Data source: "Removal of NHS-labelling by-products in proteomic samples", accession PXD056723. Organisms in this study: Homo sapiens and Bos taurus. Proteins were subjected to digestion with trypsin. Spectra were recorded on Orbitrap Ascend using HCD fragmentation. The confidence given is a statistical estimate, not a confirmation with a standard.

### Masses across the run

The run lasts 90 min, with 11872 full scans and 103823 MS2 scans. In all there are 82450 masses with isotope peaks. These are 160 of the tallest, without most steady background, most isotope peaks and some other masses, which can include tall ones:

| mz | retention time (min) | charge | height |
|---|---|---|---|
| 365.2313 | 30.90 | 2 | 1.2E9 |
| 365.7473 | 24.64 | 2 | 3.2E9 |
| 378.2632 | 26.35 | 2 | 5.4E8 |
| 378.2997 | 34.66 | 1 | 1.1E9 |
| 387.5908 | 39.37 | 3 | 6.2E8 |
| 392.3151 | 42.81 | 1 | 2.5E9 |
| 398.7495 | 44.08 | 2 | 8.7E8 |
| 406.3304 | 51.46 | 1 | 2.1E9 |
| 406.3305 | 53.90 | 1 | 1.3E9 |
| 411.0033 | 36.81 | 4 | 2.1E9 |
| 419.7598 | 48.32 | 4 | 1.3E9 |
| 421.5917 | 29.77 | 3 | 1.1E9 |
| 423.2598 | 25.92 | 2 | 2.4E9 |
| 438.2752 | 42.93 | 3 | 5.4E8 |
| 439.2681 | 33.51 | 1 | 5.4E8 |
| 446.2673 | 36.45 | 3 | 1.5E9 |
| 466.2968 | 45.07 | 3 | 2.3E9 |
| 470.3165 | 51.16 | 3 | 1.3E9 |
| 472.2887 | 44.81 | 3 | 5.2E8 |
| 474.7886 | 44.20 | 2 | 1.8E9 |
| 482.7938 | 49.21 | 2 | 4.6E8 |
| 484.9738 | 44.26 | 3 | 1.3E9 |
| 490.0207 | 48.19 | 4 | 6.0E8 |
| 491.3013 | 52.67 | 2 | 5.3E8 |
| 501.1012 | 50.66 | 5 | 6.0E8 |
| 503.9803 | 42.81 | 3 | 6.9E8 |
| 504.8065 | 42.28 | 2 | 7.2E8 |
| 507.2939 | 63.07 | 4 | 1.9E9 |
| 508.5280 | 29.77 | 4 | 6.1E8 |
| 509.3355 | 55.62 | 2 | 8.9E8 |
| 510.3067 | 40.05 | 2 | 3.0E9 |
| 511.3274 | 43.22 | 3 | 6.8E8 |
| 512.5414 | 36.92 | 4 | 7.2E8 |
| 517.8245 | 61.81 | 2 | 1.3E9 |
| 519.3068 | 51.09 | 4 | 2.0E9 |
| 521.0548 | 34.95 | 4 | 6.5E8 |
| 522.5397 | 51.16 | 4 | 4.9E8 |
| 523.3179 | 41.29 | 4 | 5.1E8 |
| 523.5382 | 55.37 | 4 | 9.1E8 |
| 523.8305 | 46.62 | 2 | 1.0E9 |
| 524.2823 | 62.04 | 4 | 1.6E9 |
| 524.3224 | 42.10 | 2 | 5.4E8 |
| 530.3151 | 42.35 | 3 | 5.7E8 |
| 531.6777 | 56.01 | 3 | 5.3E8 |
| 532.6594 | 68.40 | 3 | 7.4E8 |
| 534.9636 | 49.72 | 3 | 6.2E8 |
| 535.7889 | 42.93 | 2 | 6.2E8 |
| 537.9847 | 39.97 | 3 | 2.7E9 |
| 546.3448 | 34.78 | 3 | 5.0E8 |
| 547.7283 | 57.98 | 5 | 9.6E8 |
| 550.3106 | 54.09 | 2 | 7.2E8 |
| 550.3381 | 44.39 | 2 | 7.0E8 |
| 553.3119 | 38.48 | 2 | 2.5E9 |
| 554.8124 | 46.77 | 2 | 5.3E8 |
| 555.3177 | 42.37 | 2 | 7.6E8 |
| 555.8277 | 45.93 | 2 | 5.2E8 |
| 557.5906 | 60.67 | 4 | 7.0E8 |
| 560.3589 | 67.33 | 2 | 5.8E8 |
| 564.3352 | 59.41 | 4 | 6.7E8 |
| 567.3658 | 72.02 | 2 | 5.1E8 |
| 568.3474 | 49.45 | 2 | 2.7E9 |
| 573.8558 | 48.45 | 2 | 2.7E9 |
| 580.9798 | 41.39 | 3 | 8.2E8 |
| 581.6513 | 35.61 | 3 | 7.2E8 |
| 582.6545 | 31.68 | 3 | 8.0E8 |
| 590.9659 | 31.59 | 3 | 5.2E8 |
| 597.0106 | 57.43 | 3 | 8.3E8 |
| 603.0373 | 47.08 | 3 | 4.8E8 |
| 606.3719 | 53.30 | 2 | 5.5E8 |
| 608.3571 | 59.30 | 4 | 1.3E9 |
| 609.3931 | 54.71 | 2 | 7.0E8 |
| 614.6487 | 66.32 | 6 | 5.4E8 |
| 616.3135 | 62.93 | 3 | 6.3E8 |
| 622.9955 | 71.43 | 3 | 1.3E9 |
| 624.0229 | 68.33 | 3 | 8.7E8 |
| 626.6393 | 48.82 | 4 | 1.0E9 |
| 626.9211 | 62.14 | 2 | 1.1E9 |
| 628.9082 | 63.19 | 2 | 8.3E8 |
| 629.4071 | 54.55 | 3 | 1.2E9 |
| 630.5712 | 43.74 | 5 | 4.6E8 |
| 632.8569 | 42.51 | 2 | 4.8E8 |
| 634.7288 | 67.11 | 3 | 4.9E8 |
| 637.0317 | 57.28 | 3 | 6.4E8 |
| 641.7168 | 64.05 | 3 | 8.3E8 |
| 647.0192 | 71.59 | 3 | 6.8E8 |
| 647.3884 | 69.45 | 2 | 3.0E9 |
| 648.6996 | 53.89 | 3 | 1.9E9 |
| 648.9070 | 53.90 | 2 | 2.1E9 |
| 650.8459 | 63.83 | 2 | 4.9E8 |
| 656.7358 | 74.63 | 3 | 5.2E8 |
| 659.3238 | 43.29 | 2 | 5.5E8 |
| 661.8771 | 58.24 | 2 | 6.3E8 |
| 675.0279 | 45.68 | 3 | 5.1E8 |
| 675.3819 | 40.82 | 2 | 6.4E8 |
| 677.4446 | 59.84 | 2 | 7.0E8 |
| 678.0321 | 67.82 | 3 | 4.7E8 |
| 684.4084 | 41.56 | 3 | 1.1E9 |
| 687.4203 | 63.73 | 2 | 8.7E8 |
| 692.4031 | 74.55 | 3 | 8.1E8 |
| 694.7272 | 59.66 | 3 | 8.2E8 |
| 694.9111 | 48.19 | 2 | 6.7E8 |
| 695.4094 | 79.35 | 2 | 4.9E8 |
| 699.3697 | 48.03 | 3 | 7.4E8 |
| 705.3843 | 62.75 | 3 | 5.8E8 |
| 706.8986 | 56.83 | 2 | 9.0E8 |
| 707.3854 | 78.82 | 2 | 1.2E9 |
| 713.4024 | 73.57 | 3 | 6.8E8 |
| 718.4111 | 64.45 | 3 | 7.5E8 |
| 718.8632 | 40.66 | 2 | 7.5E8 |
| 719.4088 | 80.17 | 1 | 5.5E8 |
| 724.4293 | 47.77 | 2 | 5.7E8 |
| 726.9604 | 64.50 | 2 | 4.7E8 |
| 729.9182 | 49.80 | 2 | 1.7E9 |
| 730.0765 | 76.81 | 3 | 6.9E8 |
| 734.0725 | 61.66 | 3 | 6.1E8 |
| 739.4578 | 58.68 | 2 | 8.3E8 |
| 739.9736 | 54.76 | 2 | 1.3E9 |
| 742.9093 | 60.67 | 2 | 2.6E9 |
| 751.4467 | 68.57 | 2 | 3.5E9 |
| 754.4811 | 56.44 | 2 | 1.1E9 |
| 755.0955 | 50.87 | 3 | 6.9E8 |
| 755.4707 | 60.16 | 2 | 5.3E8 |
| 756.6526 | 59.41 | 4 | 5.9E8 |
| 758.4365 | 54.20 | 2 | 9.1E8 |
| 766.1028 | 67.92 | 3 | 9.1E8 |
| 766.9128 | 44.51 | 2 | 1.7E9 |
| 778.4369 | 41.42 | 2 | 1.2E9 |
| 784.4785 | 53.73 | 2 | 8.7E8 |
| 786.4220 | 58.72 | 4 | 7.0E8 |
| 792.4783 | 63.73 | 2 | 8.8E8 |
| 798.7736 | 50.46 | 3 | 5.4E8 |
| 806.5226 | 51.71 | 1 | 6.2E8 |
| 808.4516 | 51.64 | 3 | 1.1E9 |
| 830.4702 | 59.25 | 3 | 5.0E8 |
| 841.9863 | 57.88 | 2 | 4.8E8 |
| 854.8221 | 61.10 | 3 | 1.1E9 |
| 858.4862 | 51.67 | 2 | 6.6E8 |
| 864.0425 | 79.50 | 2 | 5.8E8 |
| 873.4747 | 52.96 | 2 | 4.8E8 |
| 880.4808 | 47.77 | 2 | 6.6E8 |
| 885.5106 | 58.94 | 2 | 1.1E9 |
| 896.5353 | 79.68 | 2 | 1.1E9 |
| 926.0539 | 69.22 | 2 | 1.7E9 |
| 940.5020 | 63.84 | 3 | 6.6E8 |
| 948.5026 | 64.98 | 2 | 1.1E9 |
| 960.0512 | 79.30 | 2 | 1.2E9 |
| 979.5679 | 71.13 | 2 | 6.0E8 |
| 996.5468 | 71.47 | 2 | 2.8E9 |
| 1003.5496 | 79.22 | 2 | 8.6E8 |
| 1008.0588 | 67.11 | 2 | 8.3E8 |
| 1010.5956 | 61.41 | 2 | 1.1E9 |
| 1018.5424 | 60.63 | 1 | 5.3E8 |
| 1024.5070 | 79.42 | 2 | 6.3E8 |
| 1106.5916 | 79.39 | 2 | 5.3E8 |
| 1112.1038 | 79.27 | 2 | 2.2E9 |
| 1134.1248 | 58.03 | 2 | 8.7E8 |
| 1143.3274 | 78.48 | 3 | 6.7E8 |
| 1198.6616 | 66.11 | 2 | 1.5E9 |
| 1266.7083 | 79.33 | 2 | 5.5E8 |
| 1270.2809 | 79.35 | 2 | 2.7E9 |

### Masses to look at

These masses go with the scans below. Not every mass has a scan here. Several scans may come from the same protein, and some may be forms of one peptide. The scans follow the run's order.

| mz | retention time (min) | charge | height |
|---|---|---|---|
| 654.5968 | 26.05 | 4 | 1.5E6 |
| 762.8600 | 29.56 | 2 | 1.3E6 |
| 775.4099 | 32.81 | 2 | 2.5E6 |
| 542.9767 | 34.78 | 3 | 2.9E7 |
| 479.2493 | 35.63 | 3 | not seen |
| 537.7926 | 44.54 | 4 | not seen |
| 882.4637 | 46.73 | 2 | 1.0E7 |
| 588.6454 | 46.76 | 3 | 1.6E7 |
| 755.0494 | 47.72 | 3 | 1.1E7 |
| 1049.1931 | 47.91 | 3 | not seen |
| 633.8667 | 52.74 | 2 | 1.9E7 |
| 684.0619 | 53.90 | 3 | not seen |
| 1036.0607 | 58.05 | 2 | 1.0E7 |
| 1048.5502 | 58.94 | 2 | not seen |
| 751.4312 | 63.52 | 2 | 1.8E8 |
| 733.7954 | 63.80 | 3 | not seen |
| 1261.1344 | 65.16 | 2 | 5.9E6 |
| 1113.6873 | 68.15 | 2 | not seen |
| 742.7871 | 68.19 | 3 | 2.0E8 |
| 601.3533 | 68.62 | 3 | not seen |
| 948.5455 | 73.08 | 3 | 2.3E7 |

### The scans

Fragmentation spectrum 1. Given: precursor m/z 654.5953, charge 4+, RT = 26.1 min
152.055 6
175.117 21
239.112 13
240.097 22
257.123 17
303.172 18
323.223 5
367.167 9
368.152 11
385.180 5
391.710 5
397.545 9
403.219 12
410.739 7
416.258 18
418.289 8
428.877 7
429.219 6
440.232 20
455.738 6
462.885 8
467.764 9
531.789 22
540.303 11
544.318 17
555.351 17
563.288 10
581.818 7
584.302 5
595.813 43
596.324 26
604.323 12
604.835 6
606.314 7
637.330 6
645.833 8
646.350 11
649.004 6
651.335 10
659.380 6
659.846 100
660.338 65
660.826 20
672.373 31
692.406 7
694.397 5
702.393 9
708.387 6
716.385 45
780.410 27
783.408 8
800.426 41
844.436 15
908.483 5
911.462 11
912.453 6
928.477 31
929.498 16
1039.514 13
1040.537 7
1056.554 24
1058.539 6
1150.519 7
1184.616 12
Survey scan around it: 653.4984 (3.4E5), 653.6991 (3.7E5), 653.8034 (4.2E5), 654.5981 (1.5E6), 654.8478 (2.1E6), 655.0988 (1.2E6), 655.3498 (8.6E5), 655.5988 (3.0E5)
Peak annotations: y1 = 175.117 | y2 = 303.172 | y3 = 416.258 | y4 = 544.318 | y5 = 672.373 | y6 = 800.426 | y7 = 928.477 | y8 = 1056.554 | y9 = 1184.616 | b1 = 418.289 | b2 = 555.351 | b3 = 692.406 | b4²⁺ = 410.739 | b5²⁺ = 467.764 | b6²⁺ = 531.789 | b7²⁺ = 595.813 | b7³⁺ = 397.545 | b8²⁺ = 659.846 | b8³⁺ = 440.232 | b9²⁺ = 716.385 | b10²⁺ = 780.410 | b11²⁺ = 844.436 | b11³⁺ = 563.288 | b12²⁺ = 908.483 | y6-NH3 = 783.408 | y7-NH3 = 911.462 | y8-NH3 = 1039.514 | y9-NH3²⁺ = 584.302 | b8-NH3²⁺ = 651.335 | internal QQ = 257.123 | internal QQQ = 385.180
Interpretation: (+304.21)-LHHQNQQQIQQQQQQLQR [99%]
From: Mediator of RNA polymerase II transcription subunit 15 (MED15, Q96RN5)

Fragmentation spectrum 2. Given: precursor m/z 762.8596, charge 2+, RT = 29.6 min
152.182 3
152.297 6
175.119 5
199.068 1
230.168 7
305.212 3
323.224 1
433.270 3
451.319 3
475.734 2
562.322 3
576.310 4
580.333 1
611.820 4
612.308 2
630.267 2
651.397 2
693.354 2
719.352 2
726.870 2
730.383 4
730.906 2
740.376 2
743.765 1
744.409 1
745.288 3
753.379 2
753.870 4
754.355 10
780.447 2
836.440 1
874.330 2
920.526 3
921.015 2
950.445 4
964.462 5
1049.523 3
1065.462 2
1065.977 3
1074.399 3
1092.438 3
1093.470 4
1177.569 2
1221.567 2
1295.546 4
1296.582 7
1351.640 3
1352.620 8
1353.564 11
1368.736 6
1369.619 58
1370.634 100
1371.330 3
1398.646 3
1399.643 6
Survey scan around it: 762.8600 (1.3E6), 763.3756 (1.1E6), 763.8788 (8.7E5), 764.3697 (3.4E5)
Peak annotations: y1 = 451.319 | y3 = 651.397 | y4 = 780.447 | y8²⁺ = 611.820 | b5 = 630.267 | b6 = 745.288 | b7 = 874.330 | b9 = 1074.399 | prec-H2O²⁺ = 753.870 | prec-NH3²⁺ = 754.355 | intact tag = 305.212
Interpretation: (+42.01)-MEGNRDEAEK(+304.21) [90%]
From: DnaJ homolog subfamily B member 14 (DNAJB14, Q8TBM8)
Looks chimeric with: (+304.21)-QEMQEVQSSR, charge 2, m/z 763.38; its peaks: y1 = 175.119 | y5 = 576.310 | b3 = 693.354 | b6 = 1049.523 | b9 = 1351.640

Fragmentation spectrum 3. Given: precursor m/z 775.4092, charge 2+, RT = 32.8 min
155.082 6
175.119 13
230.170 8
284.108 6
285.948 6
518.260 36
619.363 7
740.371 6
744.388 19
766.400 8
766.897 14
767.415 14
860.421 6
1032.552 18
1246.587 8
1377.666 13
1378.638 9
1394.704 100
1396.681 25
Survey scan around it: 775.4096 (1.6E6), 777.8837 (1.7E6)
Peak annotations: y1 = 175.119 | y4 = 518.260 | y7 = 860.421 | b3 = 619.363 | b7 = 1032.552 | prec-H2O²⁺ = 766.400 | prec-NH3²⁺ = 766.897
Interpretation: (+304.21)-SVQANLDQSQR [80%]; alternatively anything else [20%]
From: Inverted formin-2 (INF2, Q27J81), if the peptide is right

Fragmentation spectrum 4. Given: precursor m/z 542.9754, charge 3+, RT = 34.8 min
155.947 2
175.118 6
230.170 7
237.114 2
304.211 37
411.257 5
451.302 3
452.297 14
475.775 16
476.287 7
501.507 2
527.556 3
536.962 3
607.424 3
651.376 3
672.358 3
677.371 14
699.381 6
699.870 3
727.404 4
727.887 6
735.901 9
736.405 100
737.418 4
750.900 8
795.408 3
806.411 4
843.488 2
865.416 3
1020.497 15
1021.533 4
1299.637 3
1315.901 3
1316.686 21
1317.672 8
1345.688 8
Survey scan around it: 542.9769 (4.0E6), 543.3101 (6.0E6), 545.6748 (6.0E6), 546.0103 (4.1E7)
Peak annotations: y1 = 175.118 | y2 = 607.424 | y2²⁺ = 304.211 | y4²⁺ = 411.257 | y5²⁺ = 475.775 | b4 = 677.371 | b5 = 806.411 | b7 = 1020.497 | prec-H2O³⁺ = 536.962
Interpretation: (+304.21)-GSIDEVDK(+304.21)R [95%]
From: 26S proteasome non-ATPase regulatory subunit 13 (PSMD13, Q9UNM6)

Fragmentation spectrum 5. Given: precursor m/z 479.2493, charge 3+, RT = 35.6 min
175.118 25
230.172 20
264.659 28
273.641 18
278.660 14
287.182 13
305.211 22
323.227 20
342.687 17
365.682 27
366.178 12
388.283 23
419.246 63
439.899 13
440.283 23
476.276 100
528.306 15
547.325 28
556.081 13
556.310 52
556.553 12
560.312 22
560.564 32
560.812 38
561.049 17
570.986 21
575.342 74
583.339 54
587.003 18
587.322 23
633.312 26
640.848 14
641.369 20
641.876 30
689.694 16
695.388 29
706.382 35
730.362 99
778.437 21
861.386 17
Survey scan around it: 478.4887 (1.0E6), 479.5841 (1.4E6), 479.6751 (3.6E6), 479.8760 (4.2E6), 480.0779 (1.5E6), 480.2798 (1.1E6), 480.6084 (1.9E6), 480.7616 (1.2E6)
Peak annotations: y1 = 175.118 | y4²⁺ = 273.641 | y5 = 633.312 | y6 = 730.362 | y6²⁺ = 365.682 | y7 = 861.386 | b2 = 476.276 | b3 = 575.342 | b4 = 706.382 | intact tag = 305.211
Interpretation: (+304.21)-NGVMPSHFSR [99%]
From: Small ribosomal subunit protein eS19 (RPS19, P39019)

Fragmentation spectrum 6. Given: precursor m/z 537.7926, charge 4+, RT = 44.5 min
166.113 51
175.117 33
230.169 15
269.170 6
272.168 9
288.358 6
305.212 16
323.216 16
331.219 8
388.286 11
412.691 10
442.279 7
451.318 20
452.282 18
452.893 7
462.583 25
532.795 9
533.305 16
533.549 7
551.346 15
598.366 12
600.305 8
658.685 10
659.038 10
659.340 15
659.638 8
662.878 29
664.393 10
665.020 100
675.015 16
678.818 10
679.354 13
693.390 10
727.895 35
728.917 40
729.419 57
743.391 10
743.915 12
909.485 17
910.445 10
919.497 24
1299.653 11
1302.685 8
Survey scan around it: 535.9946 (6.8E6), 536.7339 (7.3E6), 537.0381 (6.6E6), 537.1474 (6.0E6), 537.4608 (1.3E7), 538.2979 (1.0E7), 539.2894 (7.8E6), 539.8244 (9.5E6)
Peak annotations: y1 = 175.117 | y2 = 331.219 | y2²⁺ = 166.113 | y9³⁺ = 462.583 | b1 = 452.282 | b2 = 551.346 | b5²⁺ = 598.366 | b6²⁺ = 662.878 | b11²⁺ = 909.485 | b12³⁺ = 658.685 | intact tag = 305.212
Interpretation: (+304.21)-FVPDK(+304.21)EFSGSDRR [99%]
From: SNW domain-containing protein 1 (SNW1, Q13573)

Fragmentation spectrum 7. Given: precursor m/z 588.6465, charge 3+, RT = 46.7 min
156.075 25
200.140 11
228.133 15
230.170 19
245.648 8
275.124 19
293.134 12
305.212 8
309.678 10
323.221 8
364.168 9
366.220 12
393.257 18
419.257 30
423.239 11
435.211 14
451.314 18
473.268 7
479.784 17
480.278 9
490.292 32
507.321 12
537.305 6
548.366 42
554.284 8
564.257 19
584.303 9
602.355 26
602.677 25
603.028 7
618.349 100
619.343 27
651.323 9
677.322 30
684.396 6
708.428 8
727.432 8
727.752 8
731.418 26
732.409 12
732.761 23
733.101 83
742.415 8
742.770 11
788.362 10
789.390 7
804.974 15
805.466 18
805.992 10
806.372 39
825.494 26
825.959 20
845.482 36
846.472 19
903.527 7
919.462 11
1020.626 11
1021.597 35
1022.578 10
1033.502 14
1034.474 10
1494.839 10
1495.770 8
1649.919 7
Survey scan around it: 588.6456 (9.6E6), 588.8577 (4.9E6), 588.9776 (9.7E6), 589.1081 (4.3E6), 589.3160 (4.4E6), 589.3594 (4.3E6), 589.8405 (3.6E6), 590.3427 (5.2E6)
Peak annotations: y1 = 156.075 | y2 = 293.134 | y3 = 364.168 | y4 = 435.211 | y5 = 564.257 | y7 = 806.372 | y8 = 919.462 | y9 = 1033.502 | b1 = 419.257 | b2 = 490.292 | b3 = 618.349 | b5 = 845.482 | y2-H2O = 275.124 | y7-H2O = 788.362 | b2-NH3 = 473.268 | intact tag = 305.212
Interpretation: (+304.21)-NAQLNIELEAAHH [99%]
From: Nicotinamide phosphoribosyltransferase (NAMPT, P43490)

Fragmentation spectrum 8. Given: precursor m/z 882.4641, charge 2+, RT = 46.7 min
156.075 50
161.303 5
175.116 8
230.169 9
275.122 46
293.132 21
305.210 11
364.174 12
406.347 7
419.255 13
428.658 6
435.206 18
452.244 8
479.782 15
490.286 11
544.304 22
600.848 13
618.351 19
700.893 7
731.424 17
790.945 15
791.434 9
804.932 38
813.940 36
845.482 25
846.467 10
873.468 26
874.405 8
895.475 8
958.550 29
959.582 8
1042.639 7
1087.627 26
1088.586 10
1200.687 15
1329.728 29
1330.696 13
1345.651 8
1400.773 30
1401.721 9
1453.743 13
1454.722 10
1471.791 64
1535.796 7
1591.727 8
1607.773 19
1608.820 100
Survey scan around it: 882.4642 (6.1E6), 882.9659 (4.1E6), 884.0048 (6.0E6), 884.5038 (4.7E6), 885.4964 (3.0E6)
The same neutral mass as scan 7, at another charge and at about the same time. The peaks in common include scan 7's b1, b2, b3, b5, y1, y2, y3 and y4.
Peak annotations: y1 = 156.075 | y2 = 293.132 | y3 = 364.174 | y4 = 435.206 | b1 = 419.255 | b2 = 490.286 | b3 = 618.351 | b4 = 731.424 | b5 = 845.482 | b6 = 958.550 | b7 = 1087.627 | b8 = 1200.687 | b9 = 1329.728 | b10 = 1400.773 | b11 = 1471.791 | b12²⁺ = 804.932 | y2-H2O = 275.122 | prec-H2O²⁺ = 873.468 | intact tag = 305.210
Interpretation: (+304.21)-NAQLNIELEAAHH [99%]
From: Nicotinamide phosphoribosyltransferase (NAMPT, P43490)

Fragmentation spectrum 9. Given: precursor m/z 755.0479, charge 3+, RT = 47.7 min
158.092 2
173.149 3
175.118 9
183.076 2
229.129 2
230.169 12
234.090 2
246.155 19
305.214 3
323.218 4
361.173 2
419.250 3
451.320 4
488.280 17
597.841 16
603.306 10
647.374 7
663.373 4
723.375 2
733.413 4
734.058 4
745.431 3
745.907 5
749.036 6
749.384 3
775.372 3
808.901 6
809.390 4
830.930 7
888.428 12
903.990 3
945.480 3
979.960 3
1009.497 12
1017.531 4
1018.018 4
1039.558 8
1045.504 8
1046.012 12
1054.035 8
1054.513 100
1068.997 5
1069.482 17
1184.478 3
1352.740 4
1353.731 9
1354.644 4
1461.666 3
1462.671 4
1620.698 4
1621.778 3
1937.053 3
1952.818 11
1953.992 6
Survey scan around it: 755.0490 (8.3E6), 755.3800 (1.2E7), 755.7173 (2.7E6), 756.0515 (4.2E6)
Peak annotations: y1 = 175.118 | y2 = 246.155 | y4 = 488.280 | y5 = 603.306 | y7 = 775.372 | y9 = 1069.482 | y10 = 1184.478 | y11²⁺ = 808.901 | b1 = 419.250 | b3 = 647.374 | b5²⁺ = 597.841 | b6²⁺ = 663.373 | b9²⁺ = 830.930 | b10²⁺ = 888.428 | b12²⁺ = 1009.497 | y1-NH3 = 158.092 | y2-NH3 = 229.129 | prec-NH3³⁺ = 749.384 | intact tag = 305.214
Interpretation: (+304.21)-NLDK(+304.21)DMYGDDLEAR [99%]
From: SNW domain-containing protein 1 (SNW1, Q13573)

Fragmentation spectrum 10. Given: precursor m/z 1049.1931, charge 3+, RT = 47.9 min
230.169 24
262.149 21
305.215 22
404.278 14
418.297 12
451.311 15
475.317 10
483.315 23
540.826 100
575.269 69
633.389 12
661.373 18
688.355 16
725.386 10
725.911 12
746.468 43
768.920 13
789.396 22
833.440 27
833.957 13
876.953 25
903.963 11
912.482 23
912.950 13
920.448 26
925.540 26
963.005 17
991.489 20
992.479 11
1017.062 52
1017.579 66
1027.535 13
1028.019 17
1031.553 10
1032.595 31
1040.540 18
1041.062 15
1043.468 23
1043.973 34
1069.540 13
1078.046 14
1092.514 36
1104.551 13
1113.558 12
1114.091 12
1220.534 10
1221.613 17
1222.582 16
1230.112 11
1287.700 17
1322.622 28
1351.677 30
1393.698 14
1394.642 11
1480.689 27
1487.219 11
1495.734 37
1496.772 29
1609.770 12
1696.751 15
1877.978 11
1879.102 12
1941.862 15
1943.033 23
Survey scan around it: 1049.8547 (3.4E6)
Peak annotations: y2 = 262.149 | y5 = 575.269 | y6 = 688.355 | y7 = 789.396 | y8 = 920.448 | y9 = 991.489 | y10 = 1092.514 | y12 = 1322.622 | y14 = 1480.689 | y15 = 1609.770 | y16 = 1696.751 | b1 = 418.297 | b3²⁺ = 483.315 | b4²⁺ = 540.826 | b7²⁺ = 661.373 | b9²⁺ = 768.920 | b10²⁺ = 833.440 | b11²⁺ = 876.953 | b12²⁺ = 912.482 | b13²⁺ = 963.005 | b14²⁺ = 1027.535 | b15²⁺ = 1078.046 | b16²⁺ = 1113.558 | b12-NH3²⁺ = 903.963 | b15-NH3²⁺ = 1069.540 | b16-H2O²⁺ = 1104.551
Interpretation: (+304.21)-IK(+304.21)DDGPSQSESATETAMTLPSESR [99%]
From: Leucine-rich repeat-containing protein 40 (LRRC40, Q9H9A6)

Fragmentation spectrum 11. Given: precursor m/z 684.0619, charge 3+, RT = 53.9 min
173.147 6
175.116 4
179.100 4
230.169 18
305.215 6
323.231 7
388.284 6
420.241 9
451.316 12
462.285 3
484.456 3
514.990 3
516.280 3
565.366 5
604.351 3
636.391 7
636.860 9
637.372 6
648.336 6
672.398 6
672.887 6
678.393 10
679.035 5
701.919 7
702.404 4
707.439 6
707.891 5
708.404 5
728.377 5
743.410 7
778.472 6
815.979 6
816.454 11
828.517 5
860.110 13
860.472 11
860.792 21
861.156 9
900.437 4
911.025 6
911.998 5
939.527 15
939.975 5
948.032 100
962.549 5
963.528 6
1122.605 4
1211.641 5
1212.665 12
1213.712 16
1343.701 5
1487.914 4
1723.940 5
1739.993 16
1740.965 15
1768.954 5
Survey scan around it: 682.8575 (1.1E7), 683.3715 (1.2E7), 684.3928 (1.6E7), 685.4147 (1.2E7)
Peak annotations: y1 = 451.316 | y2 = 565.366 | y3 = 636.391 | y4 = 707.439 | y5 = 778.472 | y11²⁺ = 701.919 | y13²⁺ = 815.979 | b1 = 420.241 | b3 = 648.336 | b9²⁺ = 636.860 | b11²⁺ = 707.891 | b12²⁺ = 743.410 | prec-NH3³⁺ = 678.393
Interpretation: (+304.21)-DLDRIAGQVAAANK(+304.21) [99%]
From: Small ribosomal subunit protein eS19 (RPS19, P39019)

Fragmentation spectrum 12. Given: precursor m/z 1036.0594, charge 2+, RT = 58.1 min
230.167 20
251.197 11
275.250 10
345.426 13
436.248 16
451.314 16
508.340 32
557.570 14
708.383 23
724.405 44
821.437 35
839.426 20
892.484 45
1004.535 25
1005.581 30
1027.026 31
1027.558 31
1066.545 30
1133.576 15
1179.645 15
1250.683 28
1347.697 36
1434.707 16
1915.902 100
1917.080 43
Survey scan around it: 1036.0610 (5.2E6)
Peak annotations: y1 = 451.314 | y2 = 508.340 | y4 = 724.405 | y5 = 839.426 | y7 = 1066.545 | y8 = 1179.645 | y9 = 1250.683 | b1 = 436.248 | b5 = 821.437 | b6 = 892.484 | b7 = 1005.581 | b10 = 1347.697 | prec-NH3²⁺ = 1027.558
Interpretation: (+304.21)-MSNALAIQVDSEGK(+304.21) [99%]
From: SNW domain-containing protein 1 (SNW1, Q13573)

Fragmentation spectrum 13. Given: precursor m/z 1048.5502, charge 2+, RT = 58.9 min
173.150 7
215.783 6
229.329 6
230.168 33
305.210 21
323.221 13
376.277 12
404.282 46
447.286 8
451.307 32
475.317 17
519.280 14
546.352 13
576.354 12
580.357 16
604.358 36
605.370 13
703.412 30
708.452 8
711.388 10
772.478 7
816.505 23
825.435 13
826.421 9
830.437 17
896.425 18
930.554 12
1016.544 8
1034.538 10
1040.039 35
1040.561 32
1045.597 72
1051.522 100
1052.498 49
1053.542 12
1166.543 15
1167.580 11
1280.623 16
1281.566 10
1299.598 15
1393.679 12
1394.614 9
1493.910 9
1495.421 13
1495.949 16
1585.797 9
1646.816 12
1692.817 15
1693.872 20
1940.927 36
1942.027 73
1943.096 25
Peak annotations: y1 = 451.307 | y2 = 580.357 | y3 = 711.388 | y4 = 825.435 | y6 = 1051.522 | y7 = 1166.543 | y8 = 1280.623 | y9 = 1393.679 | y12 = 1692.817 | b1 = 404.282 | b2 = 475.317 | b3 = 604.358 | b4 = 703.412 | b5 = 816.505 | b6 = 930.554 | b7 = 1045.597 | a3 = 576.354 | prec-NH3²⁺ = 1040.039 | intact tag = 305.210
Interpretation: (+304.21)-VAEVLNDPENMEK(+304.21) [99%]
From: Isoform J of Kinesin light chain 1 (KLC1, Q07866-4) (or a close relative)

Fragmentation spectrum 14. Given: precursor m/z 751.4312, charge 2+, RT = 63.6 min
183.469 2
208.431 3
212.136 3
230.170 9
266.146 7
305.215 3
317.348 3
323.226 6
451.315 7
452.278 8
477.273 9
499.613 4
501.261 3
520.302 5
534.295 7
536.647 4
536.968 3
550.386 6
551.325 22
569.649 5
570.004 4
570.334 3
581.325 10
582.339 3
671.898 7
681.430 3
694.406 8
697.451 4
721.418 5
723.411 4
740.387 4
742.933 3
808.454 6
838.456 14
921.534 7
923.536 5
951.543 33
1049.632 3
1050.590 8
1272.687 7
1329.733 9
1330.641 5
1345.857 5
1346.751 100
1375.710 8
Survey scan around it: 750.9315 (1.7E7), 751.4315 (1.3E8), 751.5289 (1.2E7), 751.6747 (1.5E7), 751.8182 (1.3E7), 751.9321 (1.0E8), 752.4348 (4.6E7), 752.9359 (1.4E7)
Peak annotations: no ion series assigned
Interpretation: unidentified

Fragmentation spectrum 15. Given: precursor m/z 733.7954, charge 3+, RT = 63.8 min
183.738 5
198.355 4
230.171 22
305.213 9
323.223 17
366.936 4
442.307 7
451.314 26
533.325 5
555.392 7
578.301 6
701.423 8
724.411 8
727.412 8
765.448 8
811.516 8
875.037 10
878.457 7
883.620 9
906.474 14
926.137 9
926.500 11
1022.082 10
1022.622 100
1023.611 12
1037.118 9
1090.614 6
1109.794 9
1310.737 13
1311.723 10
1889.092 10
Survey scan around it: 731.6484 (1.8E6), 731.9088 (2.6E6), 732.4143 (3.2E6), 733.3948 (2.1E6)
Peak annotations: y1 = 451.314 | y2 = 883.620 | y2²⁺ = 442.307 | y4 = 1109.794 | y4²⁺ = 555.392 | b3 = 578.301 | b7 = 906.474 | b9 = 1090.614 | b12²⁺ = 875.037 | intact tag = 305.213
Interpretation: (+304.21)-GTDTVAGLALIK(+304.21)K(+304.21) [75%]; alternatively (+304.21)-GTDTVAGIALIK(+304.21)K(+304.21) [15%]
Mass alone cannot separate the I and L versions.
From: Nicotinamide phosphoribosyltransferase (NAMPT, P43490)

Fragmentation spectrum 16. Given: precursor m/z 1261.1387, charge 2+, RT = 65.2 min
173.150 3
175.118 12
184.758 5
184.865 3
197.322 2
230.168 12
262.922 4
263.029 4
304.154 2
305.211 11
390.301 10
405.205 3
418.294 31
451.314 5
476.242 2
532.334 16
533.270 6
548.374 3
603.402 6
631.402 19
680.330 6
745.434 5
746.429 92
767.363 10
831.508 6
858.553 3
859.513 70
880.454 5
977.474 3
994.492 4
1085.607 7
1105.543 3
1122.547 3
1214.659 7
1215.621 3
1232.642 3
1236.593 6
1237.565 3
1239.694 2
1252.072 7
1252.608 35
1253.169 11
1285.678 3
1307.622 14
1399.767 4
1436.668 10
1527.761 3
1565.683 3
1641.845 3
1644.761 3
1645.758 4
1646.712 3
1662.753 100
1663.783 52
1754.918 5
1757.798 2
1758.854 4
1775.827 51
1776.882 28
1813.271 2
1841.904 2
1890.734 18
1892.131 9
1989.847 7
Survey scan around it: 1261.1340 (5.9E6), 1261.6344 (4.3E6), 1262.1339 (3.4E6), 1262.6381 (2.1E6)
Peak annotations: y1 = 175.118 | y2 = 304.154 | y3 = 405.205 | y4 = 476.242 | y5 = 533.270 | y6 = 680.330 | y7 = 767.363 | y8 = 880.454 | y9 = 994.492 | y10 = 1122.547 | y11 = 1236.593 | y12 = 1307.622 | y13 = 1436.668 | y14 = 1565.683 | y15 = 1662.753 | y16 = 1775.827 | b1 = 418.294 | b2 = 532.334 | b3 = 631.402 | b4 = 746.429 | b5 = 859.513 | b7 = 1085.607 | b8 = 1214.659 | b9 = 1285.678 | b11 = 1527.761 | b12 = 1641.845 | b13 = 1754.918 | b14 = 1841.904 | y9-NH3 = 977.474 | y15-H2O = 1644.761 | y15-NH3 = 1645.758 | y16-H2O = 1757.798 | a1 = 390.301 | a3 = 603.402 | prec-NH3²⁺ = 1252.608 | intact tag = 305.211
Interpretation: (+304.21)-INVDIPEEANQNLSFGATER [99%]
From: Leucine-rich repeat-containing protein 40 (LRRC40, Q9H9A6)

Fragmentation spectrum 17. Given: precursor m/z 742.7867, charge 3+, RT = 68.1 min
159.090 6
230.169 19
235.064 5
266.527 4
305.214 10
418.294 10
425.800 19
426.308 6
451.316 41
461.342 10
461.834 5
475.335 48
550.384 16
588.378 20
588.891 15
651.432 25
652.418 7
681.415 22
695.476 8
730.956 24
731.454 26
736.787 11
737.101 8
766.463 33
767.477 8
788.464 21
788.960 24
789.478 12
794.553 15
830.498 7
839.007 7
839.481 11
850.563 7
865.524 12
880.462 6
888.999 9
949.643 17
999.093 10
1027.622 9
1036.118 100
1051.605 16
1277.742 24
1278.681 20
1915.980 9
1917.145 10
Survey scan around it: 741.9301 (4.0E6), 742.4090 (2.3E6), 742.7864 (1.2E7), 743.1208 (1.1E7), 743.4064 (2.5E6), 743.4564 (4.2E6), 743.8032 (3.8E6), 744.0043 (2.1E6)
Peak annotations: y1 = 451.316 | y2 = 550.384 | y3 = 651.432 | y4 = 766.463 | y5 = 865.524 | y6 = 1051.605 | b1 = 418.294 | b2²⁺ = 425.800 | b3²⁺ = 475.335 | b5²⁺ = 588.378 | b6²⁺ = 681.415 | b7²⁺ = 730.956 | b8²⁺ = 788.464 | prec-H2O³⁺ = 736.787 | Imm-W = 159.090 | intact tag = 305.214 | b7²⁺ 13C = 731.454 | b8²⁺ 13C = 788.960
Interpretation: (+304.21)-LK(+304.21)VPEWVDTVK(+304.21) [99%]
From: Small ribosomal subunit protein eS19 (RPS19, P39019)

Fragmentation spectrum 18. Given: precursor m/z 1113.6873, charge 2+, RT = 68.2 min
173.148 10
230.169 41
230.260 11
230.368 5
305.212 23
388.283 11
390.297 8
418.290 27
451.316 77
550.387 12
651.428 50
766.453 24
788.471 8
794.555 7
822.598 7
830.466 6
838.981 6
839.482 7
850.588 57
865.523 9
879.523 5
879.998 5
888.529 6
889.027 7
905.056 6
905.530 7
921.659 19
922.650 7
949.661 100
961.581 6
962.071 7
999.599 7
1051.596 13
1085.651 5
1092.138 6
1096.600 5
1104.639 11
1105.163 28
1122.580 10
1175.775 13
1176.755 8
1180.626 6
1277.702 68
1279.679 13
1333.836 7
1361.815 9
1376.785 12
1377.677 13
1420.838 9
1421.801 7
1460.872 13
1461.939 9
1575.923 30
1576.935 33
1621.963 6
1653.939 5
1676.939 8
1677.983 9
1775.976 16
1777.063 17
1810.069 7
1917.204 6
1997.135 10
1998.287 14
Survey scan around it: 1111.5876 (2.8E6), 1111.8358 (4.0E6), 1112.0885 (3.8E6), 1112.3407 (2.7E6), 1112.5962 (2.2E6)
The same neutral mass as scan 17, in a different charge state and at about the same time. Recurring here: that scan's b1, b8²⁺, y1, y2, y3, y4, y5 and y6.
Peak annotations: y1 = 451.316 | y2 = 550.387 | y3 = 651.428 | y4 = 766.453 | y5 = 865.523 | y6 = 1051.596 | y7 = 1180.626 | y8 = 1277.702 | y9 = 1376.785 | y10²⁺ = 905.056 | b1 = 418.290 | b2 = 850.588 | b3 = 949.661 | b5 = 1175.775 | b6 = 1361.815 | b7 = 1460.872 | b8 = 1575.923 | b8²⁺ = 788.471 | b9 = 1676.939 | b9²⁺ = 838.981 | b10²⁺ = 888.529 | b9-NH3²⁺ = 830.466 | b10-H2O²⁺ = 879.523 | b10-NH3²⁺ = 879.998 | a1 = 390.297 | a2 = 822.598 | a3 = 921.659 | a6 = 1333.836 | prec-NH3²⁺ = 1105.163 | intact tag = 305.212 | b9²⁺ 13C = 839.482 | b10²⁺ 13C = 889.027 | b8 13C = 1576.935
Interpretation: (+304.21)-LK(+304.21)VPEWVDTVK(+304.21) [90%]
From: Small ribosomal subunit protein eS19 (RPS19, P39019)

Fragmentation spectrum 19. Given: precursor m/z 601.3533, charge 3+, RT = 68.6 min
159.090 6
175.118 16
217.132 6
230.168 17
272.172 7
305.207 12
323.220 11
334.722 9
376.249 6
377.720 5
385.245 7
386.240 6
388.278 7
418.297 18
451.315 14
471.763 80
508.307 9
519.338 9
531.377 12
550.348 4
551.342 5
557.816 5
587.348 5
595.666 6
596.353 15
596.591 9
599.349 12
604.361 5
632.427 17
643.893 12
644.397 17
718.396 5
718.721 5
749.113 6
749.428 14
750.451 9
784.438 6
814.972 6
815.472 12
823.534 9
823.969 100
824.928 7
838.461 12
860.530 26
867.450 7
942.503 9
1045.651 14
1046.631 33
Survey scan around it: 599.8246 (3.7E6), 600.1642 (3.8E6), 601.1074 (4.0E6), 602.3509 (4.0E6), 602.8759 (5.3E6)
Peak annotations: y1 = 175.118 | y2 = 272.172 | y6²⁺ = 386.240 | y8 = 942.503 | y8²⁺ = 471.763 | b2 = 519.338 | b3 = 632.427 | b5 = 860.530 | y6-NH3²⁺ = 377.720
Interpretation: (+304.21)-TLLLDGNPFRVPR [98%]
From: Leucine-rich repeat-containing protein 40 (LRRC40, Q9H9A6)

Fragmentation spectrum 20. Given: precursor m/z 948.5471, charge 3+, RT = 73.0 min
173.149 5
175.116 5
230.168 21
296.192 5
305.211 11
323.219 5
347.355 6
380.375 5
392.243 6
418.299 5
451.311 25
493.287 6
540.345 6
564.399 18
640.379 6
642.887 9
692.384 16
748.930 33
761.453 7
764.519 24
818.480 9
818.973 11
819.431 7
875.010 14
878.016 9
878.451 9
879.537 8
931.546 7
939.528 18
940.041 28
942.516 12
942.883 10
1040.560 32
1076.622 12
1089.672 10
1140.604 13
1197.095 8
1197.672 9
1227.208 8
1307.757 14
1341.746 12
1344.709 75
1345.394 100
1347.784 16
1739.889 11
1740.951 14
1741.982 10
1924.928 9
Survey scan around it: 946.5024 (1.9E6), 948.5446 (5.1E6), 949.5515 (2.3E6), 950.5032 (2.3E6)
Peak annotations: y1 = 451.311 | y2 = 564.399 | y4 = 764.519 | y5 = 879.537 | y7 = 1089.672 | y10 = 1347.784 | y17²⁺ = 1076.622 | b1 = 392.243 | b2 = 493.287 | b4 = 692.384 | b9²⁺ = 642.887 | b11²⁺ = 748.930 | b17²⁺ = 1040.560 | b19²⁺ = 1140.604 | intact tag = 305.211
Interpretation: (+304.21)-STQAPLIIRPDSGNPLDTVLK(+304.21) [90%]
From: Nicotinamide phosphoribosyltransferase (NAMPT, P43490)

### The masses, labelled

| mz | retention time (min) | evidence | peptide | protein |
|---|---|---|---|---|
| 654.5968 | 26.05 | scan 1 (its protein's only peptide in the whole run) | (+304.21)-LHHQNQQQIQQQQQQLQR | MED15 (rests on one peptide) |
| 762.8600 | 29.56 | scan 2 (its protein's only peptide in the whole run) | (+42.01)-MEGNRDEAEK(+304.21) | DNAJB14 (rests on one peptide) |
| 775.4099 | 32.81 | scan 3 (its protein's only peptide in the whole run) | (+304.21)-SVQANLDQSQR (uncertain) | INF2, if the peptide is right (rests on one peptide) |
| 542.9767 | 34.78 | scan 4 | (+304.21)-GSIDEVDK(+304.21)R | PSMD13 |
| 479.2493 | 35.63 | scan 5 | (+304.21)-NGVMPSHFSR | RPS19 |
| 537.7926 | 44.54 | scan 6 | (+304.21)-FVPDK(+304.21)EFSGSDRR | SNW1 |
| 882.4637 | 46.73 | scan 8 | (+304.21)-NAQLNIELEAAHH | NAMPT |
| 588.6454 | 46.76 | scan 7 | (+304.21)-NAQLNIELEAAHH | NAMPT |
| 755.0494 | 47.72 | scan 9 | (+304.21)-NLDK(+304.21)DMYGDDLEAR | SNW1 |
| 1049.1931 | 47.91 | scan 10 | (+304.21)-IK(+304.21)DDGPSQSESATETAMTLPSESR | LRRC40 |
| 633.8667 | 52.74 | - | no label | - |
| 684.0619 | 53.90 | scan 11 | (+304.21)-DLDRIAGQVAAANK(+304.21) | RPS19 |
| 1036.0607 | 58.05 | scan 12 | (+304.21)-MSNALAIQVDSEGK(+304.21) | SNW1 |
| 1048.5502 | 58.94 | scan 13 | (+304.21)-VAEVLNDPENMEK(+304.21) | KLC1 (or a close relative) |
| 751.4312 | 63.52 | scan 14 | no label | - |
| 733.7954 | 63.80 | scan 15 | (+304.21)-GTDTVAGLALIK(+304.21)K(+304.21) (I or L uncertain) | NAMPT |
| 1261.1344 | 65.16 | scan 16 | (+304.21)-INVDIPEEANQNLSFGATER | LRRC40 |
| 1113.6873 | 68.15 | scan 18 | (+304.21)-LK(+304.21)VPEWVDTVK(+304.21) | RPS19 |
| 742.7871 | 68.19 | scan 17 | (+304.21)-LK(+304.21)VPEWVDTVK(+304.21) | RPS19 |
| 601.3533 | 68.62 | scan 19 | (+304.21)-TLLLDGNPFRVPR | LRRC40 |
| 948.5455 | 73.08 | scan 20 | (+304.21)-STQAPLIIRPDSGNPLDTVLK(+304.21) | NAMPT |

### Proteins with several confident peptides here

- Scans 5, 11, 17 and 18: 3 peptides of Small ribosomal subunit protein eS19 (RPS19, P39019). These scans cover residues 28-38, 85-94 and 130-143 of its 145 residues.
- Scans 6, 9 and 12: 3 peptides of SNW domain-containing protein 1 (SNW1, Q13573). These scans cover residues 82-95, 453-466 and 472-484 of its 536 residues.
- Scans 7, 8, 15 and 20: 3 peptides of Nicotinamide phosphoribosyltransferase (NAMPT, P43490). These scans cover residues 217-229, 303-323 and 479-491 of its 491 residues.
- Scans 10, 16 and 19: 3 peptides of Leucine-rich repeat-containing protein 40 (LRRC40, Q9H9A6). These scans cover residues 58-77, 369-392 and 569-581 of its 602 residues.